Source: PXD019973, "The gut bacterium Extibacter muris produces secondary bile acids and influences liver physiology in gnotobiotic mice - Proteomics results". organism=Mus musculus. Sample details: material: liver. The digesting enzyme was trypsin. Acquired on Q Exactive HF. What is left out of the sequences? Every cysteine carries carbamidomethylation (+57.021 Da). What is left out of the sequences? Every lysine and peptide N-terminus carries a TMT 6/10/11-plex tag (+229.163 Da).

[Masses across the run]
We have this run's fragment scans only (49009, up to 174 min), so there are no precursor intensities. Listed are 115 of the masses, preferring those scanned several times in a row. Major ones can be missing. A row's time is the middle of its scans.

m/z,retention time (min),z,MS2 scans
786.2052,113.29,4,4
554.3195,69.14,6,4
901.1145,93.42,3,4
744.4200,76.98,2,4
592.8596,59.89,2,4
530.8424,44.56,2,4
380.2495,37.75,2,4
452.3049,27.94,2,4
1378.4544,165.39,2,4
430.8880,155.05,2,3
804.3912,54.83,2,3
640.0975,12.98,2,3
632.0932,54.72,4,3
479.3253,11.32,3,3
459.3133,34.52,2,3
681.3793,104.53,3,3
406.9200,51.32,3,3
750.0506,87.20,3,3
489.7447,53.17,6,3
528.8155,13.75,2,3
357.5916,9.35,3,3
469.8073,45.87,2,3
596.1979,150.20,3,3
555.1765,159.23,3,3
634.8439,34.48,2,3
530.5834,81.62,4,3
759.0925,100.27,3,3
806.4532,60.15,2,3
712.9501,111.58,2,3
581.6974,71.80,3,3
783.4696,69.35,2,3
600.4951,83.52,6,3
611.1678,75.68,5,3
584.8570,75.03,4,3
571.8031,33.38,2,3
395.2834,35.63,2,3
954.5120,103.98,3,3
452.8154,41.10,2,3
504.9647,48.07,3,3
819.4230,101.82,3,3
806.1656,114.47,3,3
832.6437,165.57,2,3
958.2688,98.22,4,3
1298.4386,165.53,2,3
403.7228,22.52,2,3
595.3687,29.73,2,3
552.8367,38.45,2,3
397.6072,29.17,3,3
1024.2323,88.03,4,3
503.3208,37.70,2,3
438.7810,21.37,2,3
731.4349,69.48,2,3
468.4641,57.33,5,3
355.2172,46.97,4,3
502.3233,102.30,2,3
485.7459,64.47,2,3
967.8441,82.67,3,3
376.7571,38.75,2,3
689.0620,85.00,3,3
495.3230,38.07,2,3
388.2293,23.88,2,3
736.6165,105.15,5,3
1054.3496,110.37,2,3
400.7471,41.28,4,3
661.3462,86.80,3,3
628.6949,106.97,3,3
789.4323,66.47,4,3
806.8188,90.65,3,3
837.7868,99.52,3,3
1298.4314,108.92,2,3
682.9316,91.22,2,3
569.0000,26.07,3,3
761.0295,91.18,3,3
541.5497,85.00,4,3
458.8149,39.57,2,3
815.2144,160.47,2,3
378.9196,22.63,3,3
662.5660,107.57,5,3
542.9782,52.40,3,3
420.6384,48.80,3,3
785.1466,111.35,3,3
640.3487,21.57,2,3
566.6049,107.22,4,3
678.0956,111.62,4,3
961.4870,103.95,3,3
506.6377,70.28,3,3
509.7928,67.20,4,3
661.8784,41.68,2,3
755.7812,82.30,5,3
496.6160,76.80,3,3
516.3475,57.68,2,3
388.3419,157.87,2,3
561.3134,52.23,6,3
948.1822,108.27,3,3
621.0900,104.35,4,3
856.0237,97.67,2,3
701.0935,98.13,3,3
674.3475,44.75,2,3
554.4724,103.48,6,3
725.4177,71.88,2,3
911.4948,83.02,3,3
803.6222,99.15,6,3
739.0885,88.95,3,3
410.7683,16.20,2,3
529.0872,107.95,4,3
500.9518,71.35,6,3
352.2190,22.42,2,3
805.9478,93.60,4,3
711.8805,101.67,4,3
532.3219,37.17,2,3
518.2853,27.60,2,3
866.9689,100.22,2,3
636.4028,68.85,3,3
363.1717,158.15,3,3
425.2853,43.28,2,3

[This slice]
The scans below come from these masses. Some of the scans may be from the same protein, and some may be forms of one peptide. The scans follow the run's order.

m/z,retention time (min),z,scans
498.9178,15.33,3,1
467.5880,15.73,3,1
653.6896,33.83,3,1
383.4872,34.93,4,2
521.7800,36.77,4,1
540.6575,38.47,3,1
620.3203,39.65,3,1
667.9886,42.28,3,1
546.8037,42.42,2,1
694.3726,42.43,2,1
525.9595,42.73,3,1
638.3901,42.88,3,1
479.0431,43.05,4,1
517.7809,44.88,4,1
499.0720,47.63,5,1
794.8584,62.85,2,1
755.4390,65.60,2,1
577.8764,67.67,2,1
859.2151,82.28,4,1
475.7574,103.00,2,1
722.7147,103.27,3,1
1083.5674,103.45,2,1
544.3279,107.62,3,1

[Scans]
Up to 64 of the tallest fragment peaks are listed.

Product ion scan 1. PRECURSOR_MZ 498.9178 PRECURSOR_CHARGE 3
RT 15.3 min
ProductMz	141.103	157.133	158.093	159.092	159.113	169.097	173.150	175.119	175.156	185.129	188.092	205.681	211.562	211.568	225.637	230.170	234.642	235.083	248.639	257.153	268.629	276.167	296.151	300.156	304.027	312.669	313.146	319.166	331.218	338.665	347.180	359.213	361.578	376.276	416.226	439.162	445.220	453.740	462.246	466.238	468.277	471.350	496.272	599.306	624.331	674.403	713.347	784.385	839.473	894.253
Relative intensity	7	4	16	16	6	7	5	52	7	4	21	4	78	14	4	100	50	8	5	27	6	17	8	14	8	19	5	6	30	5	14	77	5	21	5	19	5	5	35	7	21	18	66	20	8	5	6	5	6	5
Best hit: EHQSANHWTR
ID confidence: 99%
Could also be: n/a
From: Cingulin (Cgn, P59242)
Peaks accounted for:
- y1, 175.119
- y2, 276.167
- y3, 462.246
- y4, 599.306
- y4^2, 300.156
- y5, 713.347
- y6, 784.385
- b1, 359.213
- b2, 496.272
- b2^2, 248.639
- b3, 624.331
- b3^2, 312.669
- y1-NH3, 158.093
- y3-NH3, 445.220
- b4-H2O^2, 347.180
- a1, 331.218
- a2, 468.277
- imm W, 159.092
- tag ion, 230.170

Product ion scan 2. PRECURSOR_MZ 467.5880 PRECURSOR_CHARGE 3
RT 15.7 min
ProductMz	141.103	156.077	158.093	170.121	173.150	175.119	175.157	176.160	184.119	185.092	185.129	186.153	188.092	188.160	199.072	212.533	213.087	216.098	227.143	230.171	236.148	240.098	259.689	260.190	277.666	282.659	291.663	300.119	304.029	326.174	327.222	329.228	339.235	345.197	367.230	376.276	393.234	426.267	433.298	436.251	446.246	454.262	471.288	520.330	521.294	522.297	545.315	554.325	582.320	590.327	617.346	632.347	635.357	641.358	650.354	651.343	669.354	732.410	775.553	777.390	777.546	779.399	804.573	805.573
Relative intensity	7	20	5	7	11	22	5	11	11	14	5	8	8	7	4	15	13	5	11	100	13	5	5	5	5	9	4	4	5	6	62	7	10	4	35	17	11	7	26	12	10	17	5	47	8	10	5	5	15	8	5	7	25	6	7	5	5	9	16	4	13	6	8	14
Best hit: HSQSPDSGK
ID confidence: 99%
Could also be: n/a
From: Cingulin (Cgn, P59242)
Peaks accounted for:
- y1, 376.276
- y2, 433.298
- y3, 520.330
- y4, 635.357
- y5, 732.410
- b1, 367.230
- b1^2, 184.119
- b2, 454.262
- b3, 582.320
- b3^2, 291.663
- b4, 669.354
- y4-H2O, 617.346
- b2-H2O, 436.251
- b3-H2O^2, 282.659
- b4-H2O, 651.343
- b4-H2O^2, 326.174
- a1, 339.235
- a2, 426.267
- a3, 554.325
- a4, 641.358
- SPD internal, 300.119
- tag ion, 230.171

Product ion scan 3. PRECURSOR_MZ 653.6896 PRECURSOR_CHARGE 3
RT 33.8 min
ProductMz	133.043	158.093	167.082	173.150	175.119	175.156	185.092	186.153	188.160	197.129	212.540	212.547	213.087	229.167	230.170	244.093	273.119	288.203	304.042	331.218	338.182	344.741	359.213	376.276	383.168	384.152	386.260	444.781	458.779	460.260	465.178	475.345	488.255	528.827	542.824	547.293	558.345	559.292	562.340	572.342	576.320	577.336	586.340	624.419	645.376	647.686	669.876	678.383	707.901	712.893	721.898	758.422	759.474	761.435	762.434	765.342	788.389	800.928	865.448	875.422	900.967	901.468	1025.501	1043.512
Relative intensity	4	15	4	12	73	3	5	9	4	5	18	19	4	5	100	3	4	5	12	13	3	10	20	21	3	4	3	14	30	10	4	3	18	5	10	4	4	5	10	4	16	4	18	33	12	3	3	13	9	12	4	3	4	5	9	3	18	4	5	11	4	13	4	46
Best hit: EEAKPASPSSVQDR
ID confidence: 99%
Could also be: n/a
From: Transport and Golgi organization protein 1 homolog (Mia3, Q8BI84)
Peaks accounted for:
- y1, 175.119
- y7, 788.389
- y8, 875.422
- y10, 1043.512
- y13^2, 800.928
- b1, 359.213
- b2, 488.255
- b3, 559.292
- b4^2, 458.779
- b6^2, 542.824
- b7^2, 586.340
- b9^2, 678.383
- b10^2, 721.898
- y1-NH3, 158.093
- y2-NH3, 273.119
- y10-H2O, 1025.501
- b7-H2O^2, 577.336
- b10-H2O^2, 712.893
- b11-H2O^2, 762.434
- a1, 331.218
- a2, 460.260
- precursor-H2O^3, 647.686
- SP-H2O internal, 167.082
- SP internal, 185.092
- QD internal, 244.093
- EAK internal, 558.345
- tag ion, 230.170

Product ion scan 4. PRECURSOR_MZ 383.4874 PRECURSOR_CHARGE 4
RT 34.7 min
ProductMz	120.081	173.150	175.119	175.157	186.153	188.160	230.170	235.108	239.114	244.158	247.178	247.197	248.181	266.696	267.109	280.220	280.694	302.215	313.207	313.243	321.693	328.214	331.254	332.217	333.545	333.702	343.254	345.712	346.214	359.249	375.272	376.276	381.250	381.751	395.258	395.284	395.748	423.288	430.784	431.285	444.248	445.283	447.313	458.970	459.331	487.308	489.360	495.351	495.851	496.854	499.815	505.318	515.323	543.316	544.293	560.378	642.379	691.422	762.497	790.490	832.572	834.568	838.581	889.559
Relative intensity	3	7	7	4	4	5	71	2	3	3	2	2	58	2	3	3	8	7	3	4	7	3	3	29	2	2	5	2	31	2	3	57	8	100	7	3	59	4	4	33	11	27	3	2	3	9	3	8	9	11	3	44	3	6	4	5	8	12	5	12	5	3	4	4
Best hit: AANGVVLATEK
ID confidence: 98%
Could also be: n/a
From: Proteasome subunit alpha type-2 (Psma2, P49722)
Peaks accounted for:
- y1, 376.276
- y2, 505.318
- y5, 790.490
- y5^2, 395.748
- y6, 889.559
- y6^2, 445.283
- b5, 642.379
- y1-NH3, 359.249
- y2-H2O, 487.308
- y2-H2O^2, 244.158
- tag ion, 230.170

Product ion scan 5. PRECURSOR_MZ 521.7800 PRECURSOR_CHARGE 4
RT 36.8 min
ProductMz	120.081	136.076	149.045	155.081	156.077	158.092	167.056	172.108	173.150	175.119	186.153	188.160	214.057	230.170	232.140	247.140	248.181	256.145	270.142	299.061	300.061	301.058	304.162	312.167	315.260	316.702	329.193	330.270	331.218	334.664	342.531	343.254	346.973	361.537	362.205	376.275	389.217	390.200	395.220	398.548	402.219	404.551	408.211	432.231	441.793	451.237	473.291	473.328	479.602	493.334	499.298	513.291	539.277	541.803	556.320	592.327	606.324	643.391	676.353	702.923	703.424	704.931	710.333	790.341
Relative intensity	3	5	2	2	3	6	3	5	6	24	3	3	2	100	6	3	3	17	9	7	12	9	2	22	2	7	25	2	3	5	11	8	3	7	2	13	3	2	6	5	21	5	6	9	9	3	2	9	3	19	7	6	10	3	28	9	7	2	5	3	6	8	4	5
Best hit: GDHEKGEM[Oxidation]GLGAVPGR
ID confidence: 99%
Could also be: n/a
From: Putative hydroxypyruvate isomerase (Hyi, Q8R1F5)
Peaks accounted for:
- y1, 175.119
- y2, 232.140
- y3, 329.193
- y5, 499.298
- y6, 556.320
- b2, 402.219
- b3, 539.277
- b3^2, 270.142
- b4^2, 334.664
- b5^2, 513.291
- b5^3, 342.531
- b6^2, 541.803
- b6^3, 361.537
- b7^2, 606.324
- b7^3, 404.551
- y1-NH3, 158.092
- y3-NH3, 312.167
- tag ion, 230.170

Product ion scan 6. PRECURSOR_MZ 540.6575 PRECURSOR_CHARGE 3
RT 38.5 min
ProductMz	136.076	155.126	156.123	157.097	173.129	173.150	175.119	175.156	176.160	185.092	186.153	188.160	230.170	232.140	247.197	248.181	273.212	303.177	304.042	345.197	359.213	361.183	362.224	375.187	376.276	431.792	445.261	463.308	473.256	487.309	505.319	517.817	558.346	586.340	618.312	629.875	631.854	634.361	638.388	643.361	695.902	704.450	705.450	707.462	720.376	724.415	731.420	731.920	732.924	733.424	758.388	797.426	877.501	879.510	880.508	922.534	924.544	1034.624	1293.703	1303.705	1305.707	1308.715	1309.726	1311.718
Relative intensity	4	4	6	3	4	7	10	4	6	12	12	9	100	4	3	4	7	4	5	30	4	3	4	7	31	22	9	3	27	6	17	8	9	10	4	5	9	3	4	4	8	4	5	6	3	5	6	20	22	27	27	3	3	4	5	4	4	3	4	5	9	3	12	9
Best hit: ENIGKEDK
ID confidence: 70%
Could also be: ENIGKDEK, probability 20%
Two adjacent residues could be the other way round.
From: DNA polymerase nu (Poln, Q7TQ07), if the peptide is right
Peaks accounted for, assuming the first:
- y1, 376.276
- y5, 1034.624
- y5^2, 517.817
- b1, 359.213
- b2, 473.256
- b3, 586.340
- b4, 643.361
- a2, 445.261
- a3, 558.346
- tag ion, 230.170

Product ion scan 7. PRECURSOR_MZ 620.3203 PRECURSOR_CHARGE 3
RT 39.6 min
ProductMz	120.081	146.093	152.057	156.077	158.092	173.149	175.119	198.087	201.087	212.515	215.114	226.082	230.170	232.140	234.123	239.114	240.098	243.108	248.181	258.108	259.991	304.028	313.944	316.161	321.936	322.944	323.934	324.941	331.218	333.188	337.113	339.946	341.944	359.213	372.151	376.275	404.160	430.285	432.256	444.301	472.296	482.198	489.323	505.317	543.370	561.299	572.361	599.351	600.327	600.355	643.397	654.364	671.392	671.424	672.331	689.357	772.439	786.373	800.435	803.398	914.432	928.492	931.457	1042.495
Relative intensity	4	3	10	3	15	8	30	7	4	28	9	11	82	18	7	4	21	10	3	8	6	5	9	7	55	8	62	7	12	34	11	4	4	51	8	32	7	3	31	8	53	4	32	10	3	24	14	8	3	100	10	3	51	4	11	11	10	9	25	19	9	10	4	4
Best hit: ELQAEQQNQEVTGR
ID confidence: 99%
Could also be: n/a
From: Cingulin (Cgn, P59242)
Peaks accounted for:
- y1, 175.119
- y2, 232.140
- y3, 333.188
- y4, 432.256
- y5, 561.299
- y6, 689.357
- y7, 803.398
- y8, 931.457
- b1, 359.213
- b2, 472.296
- b3, 600.355
- b4, 671.392
- b5, 800.435
- b6, 928.492
- y1-NH3, 158.092
- y2-NH3, 215.114
- y3-NH3, 316.161
- y6-NH3, 672.331
- y7-NH3, 786.373
- y8-NH3, 914.432
- y9-NH3, 1042.495
- b4-NH3, 654.364
- a1, 331.218
- a2, 444.301
- a3, 572.361
- a4, 643.397
- a5, 772.439
- AE internal, 201.087
- EQ-H2O internal, 240.098
- QN internal, 243.108
- EQ internal, 258.108
- NQE internal, 372.151
- tag ion, 230.170

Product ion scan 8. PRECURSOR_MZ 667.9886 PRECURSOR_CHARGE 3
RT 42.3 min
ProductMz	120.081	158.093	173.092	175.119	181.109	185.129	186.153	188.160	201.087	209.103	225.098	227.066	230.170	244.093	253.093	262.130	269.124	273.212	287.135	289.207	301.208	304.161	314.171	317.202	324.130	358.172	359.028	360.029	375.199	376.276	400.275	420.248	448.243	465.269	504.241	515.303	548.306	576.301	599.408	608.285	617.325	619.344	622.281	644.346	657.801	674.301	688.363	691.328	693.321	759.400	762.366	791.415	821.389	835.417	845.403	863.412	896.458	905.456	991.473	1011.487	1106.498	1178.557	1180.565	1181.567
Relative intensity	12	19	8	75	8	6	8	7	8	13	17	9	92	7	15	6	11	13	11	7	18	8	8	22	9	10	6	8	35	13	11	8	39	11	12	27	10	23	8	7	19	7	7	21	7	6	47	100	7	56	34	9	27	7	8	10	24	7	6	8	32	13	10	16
Best hit: SMQDATQDHAALEAER
ID confidence: 99%
Could also be: n/a
From: Cingulin (Cgn, P59242)
Peaks accounted for:
- y1, 175.119
- y2, 304.161
- y3, 375.199
- y4, 504.241
- y5, 617.325
- y6, 688.363
- y7, 759.400
- y8, 896.458
- y9, 1011.487
- b1, 317.202
- b2, 448.243
- b3, 576.301
- b4, 691.328
- b5, 762.366
- b6, 863.412
- b7, 991.473
- b8, 1106.498
- b9^2, 622.281
- b10^2, 657.801
- b11^2, 693.321
- y1-NH3, 158.093
- y2-NH3, 287.135
- y3-NH3, 358.172
- b4-NH3, 674.301
- b6-H2O, 845.403
- a1, 289.207
- a2, 420.248
- a3, 548.306
- a6, 835.417
- AT internal, 173.092
- HA-CO internal, 181.109
- AL internal, 185.129
- EA internal, 201.087
- HA internal, 209.103
- DH-CO internal, 225.098
- QD internal, 244.093
- DH internal, 253.093
- ALE internal, 314.171
- DHA internal, 324.130
- tag ion, 230.170
Another precursor seems to contribute: AVDEFNQQR (2+, m/z 668.35): b2 400.275, b3 515.303, b4 644.346, b5 791.415, y6 821.389, b6 905.456

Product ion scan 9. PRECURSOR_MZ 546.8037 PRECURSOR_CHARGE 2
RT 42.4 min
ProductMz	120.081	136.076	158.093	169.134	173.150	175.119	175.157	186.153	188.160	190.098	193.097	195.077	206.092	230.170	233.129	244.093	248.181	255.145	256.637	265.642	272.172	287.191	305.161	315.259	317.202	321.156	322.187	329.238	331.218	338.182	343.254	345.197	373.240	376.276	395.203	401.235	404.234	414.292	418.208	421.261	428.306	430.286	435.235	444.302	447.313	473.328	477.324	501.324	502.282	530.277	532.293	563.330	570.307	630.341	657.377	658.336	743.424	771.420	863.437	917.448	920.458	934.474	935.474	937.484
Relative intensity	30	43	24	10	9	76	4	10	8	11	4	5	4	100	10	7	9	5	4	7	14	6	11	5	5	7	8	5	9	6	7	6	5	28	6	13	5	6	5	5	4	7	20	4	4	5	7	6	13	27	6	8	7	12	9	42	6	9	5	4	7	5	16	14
Best hit: GNEQIFR
ID confidence: 99%
Could also be: n/a
From: H-2 class I histocompatibility antigen, K-K alpha chain (H2-K1, P04223)
Peaks accounted for:
- y1, 175.119
- y2, 322.187
- y4, 563.330
- b1, 287.191
- b2, 401.235
- b3, 530.277
- b4, 658.336
- b5, 771.420
- y1-NH3, 158.093
- y2-NH3, 305.161
- a2, 373.240
- a3, 502.282
- a4, 630.341
- a5, 743.424
- imm F, 120.081
- tag ion, 230.170

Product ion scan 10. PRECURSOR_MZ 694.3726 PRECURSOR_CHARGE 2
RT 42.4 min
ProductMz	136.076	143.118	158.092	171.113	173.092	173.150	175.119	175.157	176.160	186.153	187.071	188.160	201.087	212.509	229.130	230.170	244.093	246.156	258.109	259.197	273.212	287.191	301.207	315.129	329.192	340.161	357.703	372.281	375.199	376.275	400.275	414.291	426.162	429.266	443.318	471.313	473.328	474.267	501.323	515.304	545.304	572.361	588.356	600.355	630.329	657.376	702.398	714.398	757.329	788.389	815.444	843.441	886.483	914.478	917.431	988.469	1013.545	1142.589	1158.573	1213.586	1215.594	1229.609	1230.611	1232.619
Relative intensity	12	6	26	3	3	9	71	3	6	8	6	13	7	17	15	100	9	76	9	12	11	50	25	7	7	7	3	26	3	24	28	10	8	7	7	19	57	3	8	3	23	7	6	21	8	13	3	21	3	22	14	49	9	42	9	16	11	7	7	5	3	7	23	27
Best hit: GLAEGGEAVEAR
ID confidence: 99%
Could also be: n/a
From: Cingulin (Cgn, P59242)
Peaks accounted for:
- y1, 175.119
- y2, 246.156
- y3, 375.199
- y4, 474.267
- y5, 545.304
- y8, 788.389
- y9, 917.431
- y10, 988.469
- b1, 287.191
- b2, 400.275
- b3, 471.313
- b4, 600.355
- b5, 657.376
- b6, 714.398
- b7, 843.441
- b8, 914.478
- b9, 1013.545
- b10, 1142.589
- y1-NH3, 158.092
- y2-NH3, 229.130
- a1, 259.197
- a2, 372.281
- a3, 443.318
- a4, 572.361
- a7, 815.444
- a8, 886.483
- AV-CO internal, 143.118
- AV internal, 171.113
- AE-CO internal, 173.092
- EG internal, 187.071
- AE internal, 201.087
- EGG internal, 244.093
- AEG internal, 258.109
- AEGG internal, 315.129
- tag ion, 230.170

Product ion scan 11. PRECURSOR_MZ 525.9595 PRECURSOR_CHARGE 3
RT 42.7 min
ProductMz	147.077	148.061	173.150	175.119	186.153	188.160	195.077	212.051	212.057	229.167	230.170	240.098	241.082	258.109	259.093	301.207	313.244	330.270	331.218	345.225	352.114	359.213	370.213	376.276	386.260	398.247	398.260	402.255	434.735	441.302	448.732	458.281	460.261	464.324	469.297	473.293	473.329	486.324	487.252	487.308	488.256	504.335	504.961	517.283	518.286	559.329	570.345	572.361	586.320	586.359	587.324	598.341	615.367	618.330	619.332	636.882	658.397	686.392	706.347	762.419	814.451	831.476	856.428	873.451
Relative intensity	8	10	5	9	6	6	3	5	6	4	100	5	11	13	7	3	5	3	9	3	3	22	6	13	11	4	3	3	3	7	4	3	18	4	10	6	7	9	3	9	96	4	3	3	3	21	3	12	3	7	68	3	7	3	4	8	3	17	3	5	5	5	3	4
Best hit: EEVVQKEQE
ID confidence: 99%
Could also be: n/a
From: Eukaryotic translation initiation factor 4H (Eif4h, Q9WUK2)
Peaks accounted for:
- y1, 148.061
- y4, 762.419
- b1, 359.213
- b2, 488.256
- b3, 587.324
- b4, 686.392
- b5, 814.451
- b6^2, 586.359
- y2-H2O, 258.109
- y2-NH3, 259.093
- y5-NH3, 873.451
- a1, 331.218
- a2, 460.261
- a3, 559.329
- a4, 658.397
- KE-H2O internal, 469.297
- QK internal, 486.324
- KE internal, 487.308
- QKE internal, 615.367
- tag ion, 230.170

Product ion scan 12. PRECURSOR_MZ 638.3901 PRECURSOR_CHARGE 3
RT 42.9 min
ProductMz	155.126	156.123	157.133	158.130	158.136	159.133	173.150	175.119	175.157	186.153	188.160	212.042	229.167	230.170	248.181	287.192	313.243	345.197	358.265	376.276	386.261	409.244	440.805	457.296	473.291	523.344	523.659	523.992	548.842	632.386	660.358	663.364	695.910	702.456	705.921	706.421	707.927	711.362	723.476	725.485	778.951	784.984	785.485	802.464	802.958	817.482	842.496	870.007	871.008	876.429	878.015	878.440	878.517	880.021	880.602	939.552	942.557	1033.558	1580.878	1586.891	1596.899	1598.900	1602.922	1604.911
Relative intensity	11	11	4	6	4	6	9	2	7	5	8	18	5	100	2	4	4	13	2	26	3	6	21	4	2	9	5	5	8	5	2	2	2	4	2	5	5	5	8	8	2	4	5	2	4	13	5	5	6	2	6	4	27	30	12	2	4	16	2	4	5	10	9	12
Best hit: DKDTDKFK
ID confidence: 99%
Could also be: n/a
From: Eukaryotic translation initiation factor 4H (Eif4h, Q9WUK2)
Peaks accounted for:
- y1, 376.276
- y2, 523.344
- y3, 880.602
- y3^2, 440.805
- y5^2, 548.842
- y7^2, 784.984
- y7^3, 523.659
- b1, 345.197
- b2, 702.456
- b3, 817.482
- b3^2, 409.244
- b5, 1033.558
- b6^2, 695.910
- y1-H2O, 358.265
- precursor-H2O^3, 632.386
- tag ion, 230.170
- y7^3 M+1, 523.992
- y7^2 M+1, 785.485

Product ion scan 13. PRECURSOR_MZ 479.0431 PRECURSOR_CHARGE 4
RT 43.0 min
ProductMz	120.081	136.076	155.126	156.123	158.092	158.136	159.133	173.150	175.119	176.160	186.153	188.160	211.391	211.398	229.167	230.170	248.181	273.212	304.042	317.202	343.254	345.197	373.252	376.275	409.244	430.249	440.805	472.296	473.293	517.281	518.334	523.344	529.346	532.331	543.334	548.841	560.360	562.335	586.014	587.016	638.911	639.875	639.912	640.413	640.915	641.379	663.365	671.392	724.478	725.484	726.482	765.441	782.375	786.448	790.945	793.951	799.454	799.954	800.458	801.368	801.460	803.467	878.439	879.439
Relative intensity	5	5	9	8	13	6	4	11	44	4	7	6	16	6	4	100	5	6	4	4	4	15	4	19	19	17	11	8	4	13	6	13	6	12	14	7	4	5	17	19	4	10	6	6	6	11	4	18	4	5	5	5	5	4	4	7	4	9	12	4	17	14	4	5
The same neutral mass as scan 12, at another charge and at about the same time. The peaks in common include that scan's b1, b3^2, y1, y2, y3^2 and y5^2.
Best hit: DKDTDKFK
ID confidence: 99%
Could also be: n/a
From: Eukaryotic translation initiation factor 4H (Eif4h, Q9WUK2)
Peaks accounted for:
- y1, 376.275
- y2, 523.344
- y3^2, 440.805
- y5^2, 548.841
- b1, 345.197
- b3^2, 409.244
- b5^2, 517.281
- b3-NH3, 800.458
- a1, 317.202
- imm F, 120.081
- tag ion, 230.170

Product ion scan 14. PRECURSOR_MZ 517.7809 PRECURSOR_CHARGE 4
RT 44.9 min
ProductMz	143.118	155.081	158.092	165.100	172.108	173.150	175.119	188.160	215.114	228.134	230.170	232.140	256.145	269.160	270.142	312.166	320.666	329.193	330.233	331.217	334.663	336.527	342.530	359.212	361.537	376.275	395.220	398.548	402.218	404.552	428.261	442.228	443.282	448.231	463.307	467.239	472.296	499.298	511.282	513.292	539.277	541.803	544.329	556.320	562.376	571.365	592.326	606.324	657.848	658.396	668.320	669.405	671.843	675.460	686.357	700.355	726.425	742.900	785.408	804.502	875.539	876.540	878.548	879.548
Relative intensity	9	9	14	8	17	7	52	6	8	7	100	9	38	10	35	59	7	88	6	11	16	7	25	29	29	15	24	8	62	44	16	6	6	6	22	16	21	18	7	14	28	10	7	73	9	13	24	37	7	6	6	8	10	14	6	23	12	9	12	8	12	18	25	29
Against scan 5, this peptide measures about 16.00 Da lighter. Recurring here: that scan's b6^3, b7^2, b7^3, y1, y2, y3, y5 and y6.
Best hit: GDHEKGEMGLGAVPGR
ID confidence: 99%
Could also be: n/a
From: Putative hydroxypyruvate isomerase (Hyi, Q8R1F5)
Peaks accounted for:
- y1, 175.119
- y2, 232.140
- y3, 329.193
- y3^2, 165.100
- y4, 428.261
- y5, 499.298
- y6, 556.320
- y7, 669.405
- y8, 726.425
- b2, 402.218
- b3, 539.277
- b3^2, 270.142
- b4, 668.320
- b4^2, 334.663
- b5^2, 513.292
- b5^3, 342.530
- b6^2, 541.803
- b6^3, 361.537
- b7^2, 606.324
- b7^3, 404.552
- b8^2, 671.843
- b8^3, 448.231
- b9^2, 700.355
- b9^3, 467.239
- b11^2, 785.408
- y1-NH3, 158.092
- y2-NH3, 215.114
- y3-NH3, 312.166
- a3, 511.282
- PG internal, 155.081
- GLG internal, 228.134
- EKG internal, 544.329
- tag ion, 230.170

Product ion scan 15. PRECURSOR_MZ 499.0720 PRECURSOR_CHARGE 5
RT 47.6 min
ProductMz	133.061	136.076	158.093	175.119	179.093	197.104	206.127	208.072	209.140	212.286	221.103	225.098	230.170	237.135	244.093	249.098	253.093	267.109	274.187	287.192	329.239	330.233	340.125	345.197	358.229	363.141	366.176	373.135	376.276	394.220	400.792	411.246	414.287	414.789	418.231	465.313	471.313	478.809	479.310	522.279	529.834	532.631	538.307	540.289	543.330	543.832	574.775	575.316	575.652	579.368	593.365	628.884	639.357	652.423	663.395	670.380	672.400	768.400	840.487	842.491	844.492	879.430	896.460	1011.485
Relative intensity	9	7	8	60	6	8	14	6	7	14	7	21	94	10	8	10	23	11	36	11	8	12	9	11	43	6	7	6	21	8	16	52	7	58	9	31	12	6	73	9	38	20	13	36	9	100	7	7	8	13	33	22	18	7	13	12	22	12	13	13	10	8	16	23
Best hit: GALKEEVASHDQEVEHVR
ID confidence: 99%
Could also be: n/a
From: Cingulin (Cgn, P59242)
Peaks accounted for:
- y1, 175.119
- y2, 274.187
- y3, 411.246
- y3^2, 206.127
- y4, 540.289
- y5, 639.357
- y6, 768.400
- y7, 896.460
- y8, 1011.485
- y9^2, 574.775
- b1, 287.192
- b2, 358.229
- b3, 471.313
- b4^2, 414.789
- b5^2, 479.310
- b6^2, 543.832
- b7^2, 593.365
- b8^2, 628.884
- b9^2, 672.400
- b11^3, 532.631
- b12^3, 575.316
- y1-NH3, 158.093
- y3-NH3, 394.220
- y4-H2O, 522.279
- y7-NH3, 879.430
- b9-H2O^2, 663.395
- a2, 330.233
- SH-CO internal, 197.104
- HV-CO internal, 209.140
- SH internal, 225.098
- HV internal, 237.135
- DQ internal, 244.093
- EH-H2O internal, 249.098
- HD internal, 253.093
- EH internal, 267.109
- SHD internal, 340.125
- VEH internal, 366.176
- DQE internal, 373.135
- tag ion, 230.170
- b12^3 M+1, 575.652

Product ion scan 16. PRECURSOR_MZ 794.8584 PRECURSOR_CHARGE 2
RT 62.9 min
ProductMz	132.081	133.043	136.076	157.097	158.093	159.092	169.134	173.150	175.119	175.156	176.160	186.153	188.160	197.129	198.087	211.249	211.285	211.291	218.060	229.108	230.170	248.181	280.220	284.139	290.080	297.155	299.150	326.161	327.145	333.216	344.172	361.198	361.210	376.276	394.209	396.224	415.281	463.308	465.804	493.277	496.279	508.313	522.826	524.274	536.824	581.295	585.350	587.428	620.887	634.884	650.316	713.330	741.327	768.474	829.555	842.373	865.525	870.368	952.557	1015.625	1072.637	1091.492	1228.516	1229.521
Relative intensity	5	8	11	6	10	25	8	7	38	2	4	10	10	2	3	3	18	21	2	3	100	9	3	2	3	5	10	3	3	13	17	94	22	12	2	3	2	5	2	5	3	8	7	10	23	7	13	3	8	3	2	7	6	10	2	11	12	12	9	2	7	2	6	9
Best hit: MYGCEVGSDWR
ID confidence: 95%
Could also be: n/a
From: H-2 class I histocompatibility antigen, K-K alpha chain (H2-K1, P04223)
Peaks accounted for:
- y1, 175.119
- y2, 361.198
- b1, 361.210
- b2, 524.274
- b3, 581.295
- b4, 741.327
- b5, 870.368
- b9, 1228.516
- y1-NH3, 158.093
- y2-NH3, 344.172
- a1, 333.216
- a2, 496.279
- a4, 713.330
- a5, 842.373
- imm C(cam), 133.043
- imm Y, 136.076
- imm W, 159.092
- tag ion, 230.170

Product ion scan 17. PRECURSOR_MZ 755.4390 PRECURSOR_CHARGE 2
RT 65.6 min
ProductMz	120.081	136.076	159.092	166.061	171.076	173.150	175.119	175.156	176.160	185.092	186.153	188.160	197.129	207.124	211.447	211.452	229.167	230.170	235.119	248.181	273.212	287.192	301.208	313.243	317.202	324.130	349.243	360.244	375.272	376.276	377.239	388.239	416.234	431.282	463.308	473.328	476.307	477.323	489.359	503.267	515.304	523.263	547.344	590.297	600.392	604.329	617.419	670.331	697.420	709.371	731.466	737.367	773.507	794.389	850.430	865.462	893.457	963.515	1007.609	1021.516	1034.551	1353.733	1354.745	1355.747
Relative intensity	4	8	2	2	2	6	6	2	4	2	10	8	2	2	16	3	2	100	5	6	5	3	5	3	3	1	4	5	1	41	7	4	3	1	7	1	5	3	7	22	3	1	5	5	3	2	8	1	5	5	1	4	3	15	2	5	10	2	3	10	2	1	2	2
Best hit: GTDSFGVQIK
ID confidence: 99%
Could also be: n/a
From: Cingulin (Cgn, P59242)
Peaks accounted for:
- y1, 376.276
- y2, 489.359
- y3, 617.419
- y5, 773.507
- y7, 1007.609
- b1, 287.192
- b2, 388.239
- b3, 503.267
- b4, 590.297
- b5, 737.367
- b6, 794.389
- b7, 893.457
- b8, 1021.516
- y3-NH3, 600.392
- a2, 360.244
- a5, 709.371
- a7, 865.462
- imm F, 120.081
- tag ion, 230.170

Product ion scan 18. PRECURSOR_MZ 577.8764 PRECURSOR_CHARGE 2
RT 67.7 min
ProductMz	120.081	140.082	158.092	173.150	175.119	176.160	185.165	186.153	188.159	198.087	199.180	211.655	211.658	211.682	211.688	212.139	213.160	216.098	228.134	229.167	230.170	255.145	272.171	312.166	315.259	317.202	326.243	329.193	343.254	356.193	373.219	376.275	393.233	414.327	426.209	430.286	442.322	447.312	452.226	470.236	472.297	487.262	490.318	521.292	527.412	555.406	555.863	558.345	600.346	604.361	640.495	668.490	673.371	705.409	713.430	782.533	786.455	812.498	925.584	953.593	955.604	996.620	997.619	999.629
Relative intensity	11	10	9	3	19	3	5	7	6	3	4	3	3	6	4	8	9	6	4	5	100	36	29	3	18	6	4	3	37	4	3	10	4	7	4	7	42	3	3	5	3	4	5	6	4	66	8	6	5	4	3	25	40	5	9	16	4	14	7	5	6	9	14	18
Best hit: LVLINTPR
ID confidence: 99%
Could also be: n/a
From: Putative hydroxypyruvate isomerase (Hyi, Q8R1F5)
Peaks accounted for:
- y1, 175.119
- y2, 272.171
- y3, 373.219
- y4, 487.262
- y5, 600.346
- y6, 713.430
- y7, 812.498
- b1, 343.254
- b2, 442.322
- b3, 555.406
- b4, 668.490
- b5, 782.533
- y1-NH3, 158.092
- y2-NH3, 255.145
- y3-NH3, 356.193
- y4-NH3, 470.236
- a1, 315.259
- a2, 414.327
- a3, 527.412
- a4, 640.495
- VL-CO internal, 185.165
- NT-H2O internal, 198.087
- VL internal, 213.160
- NT internal, 216.098
- IN internal, 228.134
- VLI internal, 326.243
- tag ion, 230.170

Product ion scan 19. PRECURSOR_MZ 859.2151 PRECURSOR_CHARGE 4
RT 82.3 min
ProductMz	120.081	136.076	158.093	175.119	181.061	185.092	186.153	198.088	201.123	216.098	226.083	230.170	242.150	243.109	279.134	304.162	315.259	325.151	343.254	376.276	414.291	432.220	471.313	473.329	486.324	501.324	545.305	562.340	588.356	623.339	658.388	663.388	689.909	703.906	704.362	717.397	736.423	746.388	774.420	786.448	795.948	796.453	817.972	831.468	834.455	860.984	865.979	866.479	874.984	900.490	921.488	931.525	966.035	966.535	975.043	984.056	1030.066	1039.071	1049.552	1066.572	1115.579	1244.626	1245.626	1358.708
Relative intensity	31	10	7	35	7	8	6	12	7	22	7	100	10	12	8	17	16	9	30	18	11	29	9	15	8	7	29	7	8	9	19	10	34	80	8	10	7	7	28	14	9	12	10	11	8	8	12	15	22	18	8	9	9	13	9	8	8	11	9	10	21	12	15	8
Best hit: LASSEGFQKPSASLSQLESQNQLLQER
ID confidence: 99%
Could also be: n/a
From: Cingulin (Cgn, P59242)
Peaks accounted for:
- y1, 175.119
- y2, 304.162
- y3, 432.220
- y4, 545.305
- y5, 658.388
- y6, 786.448
- y7, 900.490
- y9, 1115.579
- y10, 1244.626
- b1, 343.254
- b2, 414.291
- b3, 501.324
- b4, 588.356
- b5, 717.397
- b6, 774.420
- b7, 921.488
- b8, 1049.552
- b9^2, 703.906
- b11^2, 795.948
- b12^2, 831.468
- b13^2, 874.984
- b14^2, 931.525
- b15^2, 975.043
- b16^2, 1039.071
- y1-NH3, 158.093
- b13-H2O^2, 865.979
- b15-H2O^2, 966.035
- b15-NH3^2, 966.535
- b16-H2O^2, 1030.066
- a1, 315.259
- a3, 473.329
- PS internal, 185.092
- SQ-H2O internal, 198.088
- SL internal, 201.123
- SQ internal, 216.098
- QL internal, 242.150
- QN internal, 243.109
- QK internal, 486.324
- imm F, 120.081
- tag ion, 230.170
- b11^2 M+1, 796.453
- b13-H2O^2 M+1, 866.479
- y10 M+1, 1245.626

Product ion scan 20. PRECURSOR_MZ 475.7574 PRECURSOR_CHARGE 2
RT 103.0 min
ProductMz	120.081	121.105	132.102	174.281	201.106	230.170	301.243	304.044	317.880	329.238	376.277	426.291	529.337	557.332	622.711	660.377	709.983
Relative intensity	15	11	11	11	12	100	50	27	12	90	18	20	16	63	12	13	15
Best hit: no peptide assigned

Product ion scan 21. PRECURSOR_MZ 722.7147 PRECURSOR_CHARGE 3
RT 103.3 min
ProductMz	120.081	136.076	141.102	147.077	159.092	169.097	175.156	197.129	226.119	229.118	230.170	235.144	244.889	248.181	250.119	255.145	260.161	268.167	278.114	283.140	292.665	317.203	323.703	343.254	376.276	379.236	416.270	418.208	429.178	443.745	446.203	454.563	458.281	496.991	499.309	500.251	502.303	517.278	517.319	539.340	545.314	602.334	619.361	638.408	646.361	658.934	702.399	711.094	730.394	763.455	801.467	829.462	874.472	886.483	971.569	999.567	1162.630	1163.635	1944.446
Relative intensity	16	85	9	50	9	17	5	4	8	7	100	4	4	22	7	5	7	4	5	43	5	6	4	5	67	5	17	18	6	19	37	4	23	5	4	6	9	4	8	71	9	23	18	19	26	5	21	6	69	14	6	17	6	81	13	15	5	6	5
Best hit: LDSGQVGLYPANYVEAIQ
ID confidence: 99%
Could also be: n/a
From: Protein kinase C and casein kinase substrate in neurons protein 2 (Pacsin2, Q9WVE8)
Peaks accounted for:
- y1, 147.077
- y2, 260.161
- b1, 343.254
- b2, 458.281
- b3, 545.314
- b4, 602.334
- b5, 730.394
- b6, 829.462
- b7, 886.483
- b8, 999.567
- b9, 1162.630
- a3, 517.319
- a5, 702.399
- a6, 801.467
- a8, 971.569
- PAN internal, 283.140
- YPAN internal, 446.203
- imm Y, 136.076
- tag ion, 230.170
- b9 M+1, 1163.635

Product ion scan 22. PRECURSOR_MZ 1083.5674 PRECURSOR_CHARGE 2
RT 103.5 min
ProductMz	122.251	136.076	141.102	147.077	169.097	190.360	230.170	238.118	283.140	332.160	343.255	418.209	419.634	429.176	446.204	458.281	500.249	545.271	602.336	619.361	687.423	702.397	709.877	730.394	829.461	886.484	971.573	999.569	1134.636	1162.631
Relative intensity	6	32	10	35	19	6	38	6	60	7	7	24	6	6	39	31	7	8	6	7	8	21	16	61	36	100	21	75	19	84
Same neutral mass as scan 21, at another charge and at about the same time. Recurring here: scan 21's b2, b4, b5, b6, b7, b8, b9 and y1.
Best hit: LDSGQVGLYPANYVEAIQ
ID confidence: 99%
Could also be: n/a
From: Protein kinase C and casein kinase substrate in neurons protein 2 (Pacsin2, Q9WVE8)
Peaks accounted for:
- y1, 147.077
- b1, 343.255
- b2, 458.281
- b4, 602.336
- b5, 730.394
- b6, 829.461
- b7, 886.484
- b8, 999.569
- b9, 1162.631
- a5, 702.397
- a8, 971.573
- a9, 1134.636
- PA-CO internal, 141.102
- PA internal, 169.097
- PAN internal, 283.140
- YPA internal, 332.160
- YPAN internal, 446.204
- PANYV internal, 545.271
- imm Y, 136.076
- tag ion, 230.170

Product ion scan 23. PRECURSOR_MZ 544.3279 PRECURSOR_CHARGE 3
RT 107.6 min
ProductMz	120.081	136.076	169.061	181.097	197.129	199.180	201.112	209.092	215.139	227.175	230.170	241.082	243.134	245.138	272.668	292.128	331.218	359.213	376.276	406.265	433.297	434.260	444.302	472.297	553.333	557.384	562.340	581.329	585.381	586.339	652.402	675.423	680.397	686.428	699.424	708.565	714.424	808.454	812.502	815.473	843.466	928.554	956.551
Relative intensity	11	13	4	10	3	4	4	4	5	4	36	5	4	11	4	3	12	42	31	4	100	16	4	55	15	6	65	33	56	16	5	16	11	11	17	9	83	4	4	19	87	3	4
Best hit: ELLEELLEGK
ID confidence: 99%
Could also be: n/a
From: Cingulin (Cgn, P59242)
Peaks accounted for:
- y1, 376.276
- y2, 433.297
- y3, 562.340
- y4, 675.423
- b1, 359.213
- b2, 472.297
- b3, 585.381
- b4, 714.424
- b5, 843.466
- b6, 956.551
- y3-H2O^2, 272.668
- a1, 331.218
- a2, 444.302
- a3, 557.384
- a4, 686.428
- a5, 815.473
- a6, 928.554
- LL-CO internal, 199.180
- LE-CO internal, 215.139
- LL internal, 227.175
- LE internal, 243.134
- tag ion, 230.170

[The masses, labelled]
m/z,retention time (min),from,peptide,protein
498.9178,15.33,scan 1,EHQSANHWTR,Cgn
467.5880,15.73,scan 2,HSQSPDSGK,Cgn
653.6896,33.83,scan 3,EEAKPASPSSVQDR,Mia3
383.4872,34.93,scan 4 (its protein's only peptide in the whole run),AANGVVLATEK,Psma2 (rests on one peptide)
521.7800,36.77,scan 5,GDHEKGEM[Oxidation]GLGAVPGR,Hyi
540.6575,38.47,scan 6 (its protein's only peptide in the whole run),ENIGKEDK (uncertain),"Poln, if the peptide is right (rests on one peptide)"
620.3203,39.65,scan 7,ELQAEQQNQEVTGR,Cgn
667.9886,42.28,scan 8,SMQDATQDHAALEAER,Cgn
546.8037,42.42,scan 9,GNEQIFR,H2-K1
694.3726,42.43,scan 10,GLAEGGEAVEAR,Cgn
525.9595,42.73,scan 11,EEVVQKEQE,Eif4h
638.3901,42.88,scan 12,DKDTDKFK,Eif4h
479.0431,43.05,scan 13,DKDTDKFK,Eif4h
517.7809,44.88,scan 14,GDHEKGEMGLGAVPGR,Hyi
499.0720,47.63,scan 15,GALKEEVASHDQEVEHVR,Cgn
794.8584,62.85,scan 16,MYGCEVGSDWR,H2-K1
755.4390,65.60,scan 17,GTDSFGVQIK,Cgn
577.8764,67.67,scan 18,LVLINTPR,Hyi
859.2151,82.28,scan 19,LASSEGFQKPSASLSQLESQNQLLQER,Cgn
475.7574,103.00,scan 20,unassigned,-
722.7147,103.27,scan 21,LDSGQVGLYPANYVEAIQ,Pacsin2
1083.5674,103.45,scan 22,LDSGQVGLYPANYVEAIQ,Pacsin2
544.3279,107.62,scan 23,ELLEELLEGK,Cgn

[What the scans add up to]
- Scans 1, 2, 7, 8, 10, 15, 17, 19 and 23: 9 peptides of Cingulin (Cgn, P59242). These scans cover residues 68-77, 222-231, 442-450, 462-471, 490-507, 520-535, 631-644, 739-750 and 1022-1048 of its 1191 residues.
- Scans 5, 14 and 18: 2 peptides of Putative hydroxypyruvate isomerase (Hyi, Q8R1F5). These scans cover residues 59-82 of its 277 residues.
- Scans 9 and 16: 2 peptides of H-2 class I histocompatibility antigen, K-K alpha chain (H2-K1, P04223). These scans cover residues 90-96 and 119-129 of its 369 residues.
- Scans 11, 12 and 13: 2 peptides of Eukaryotic translation initiation factor 4H (Eif4h, Q9WUK2). These scans cover residues 75-82 and 240-248 of its 248 residues.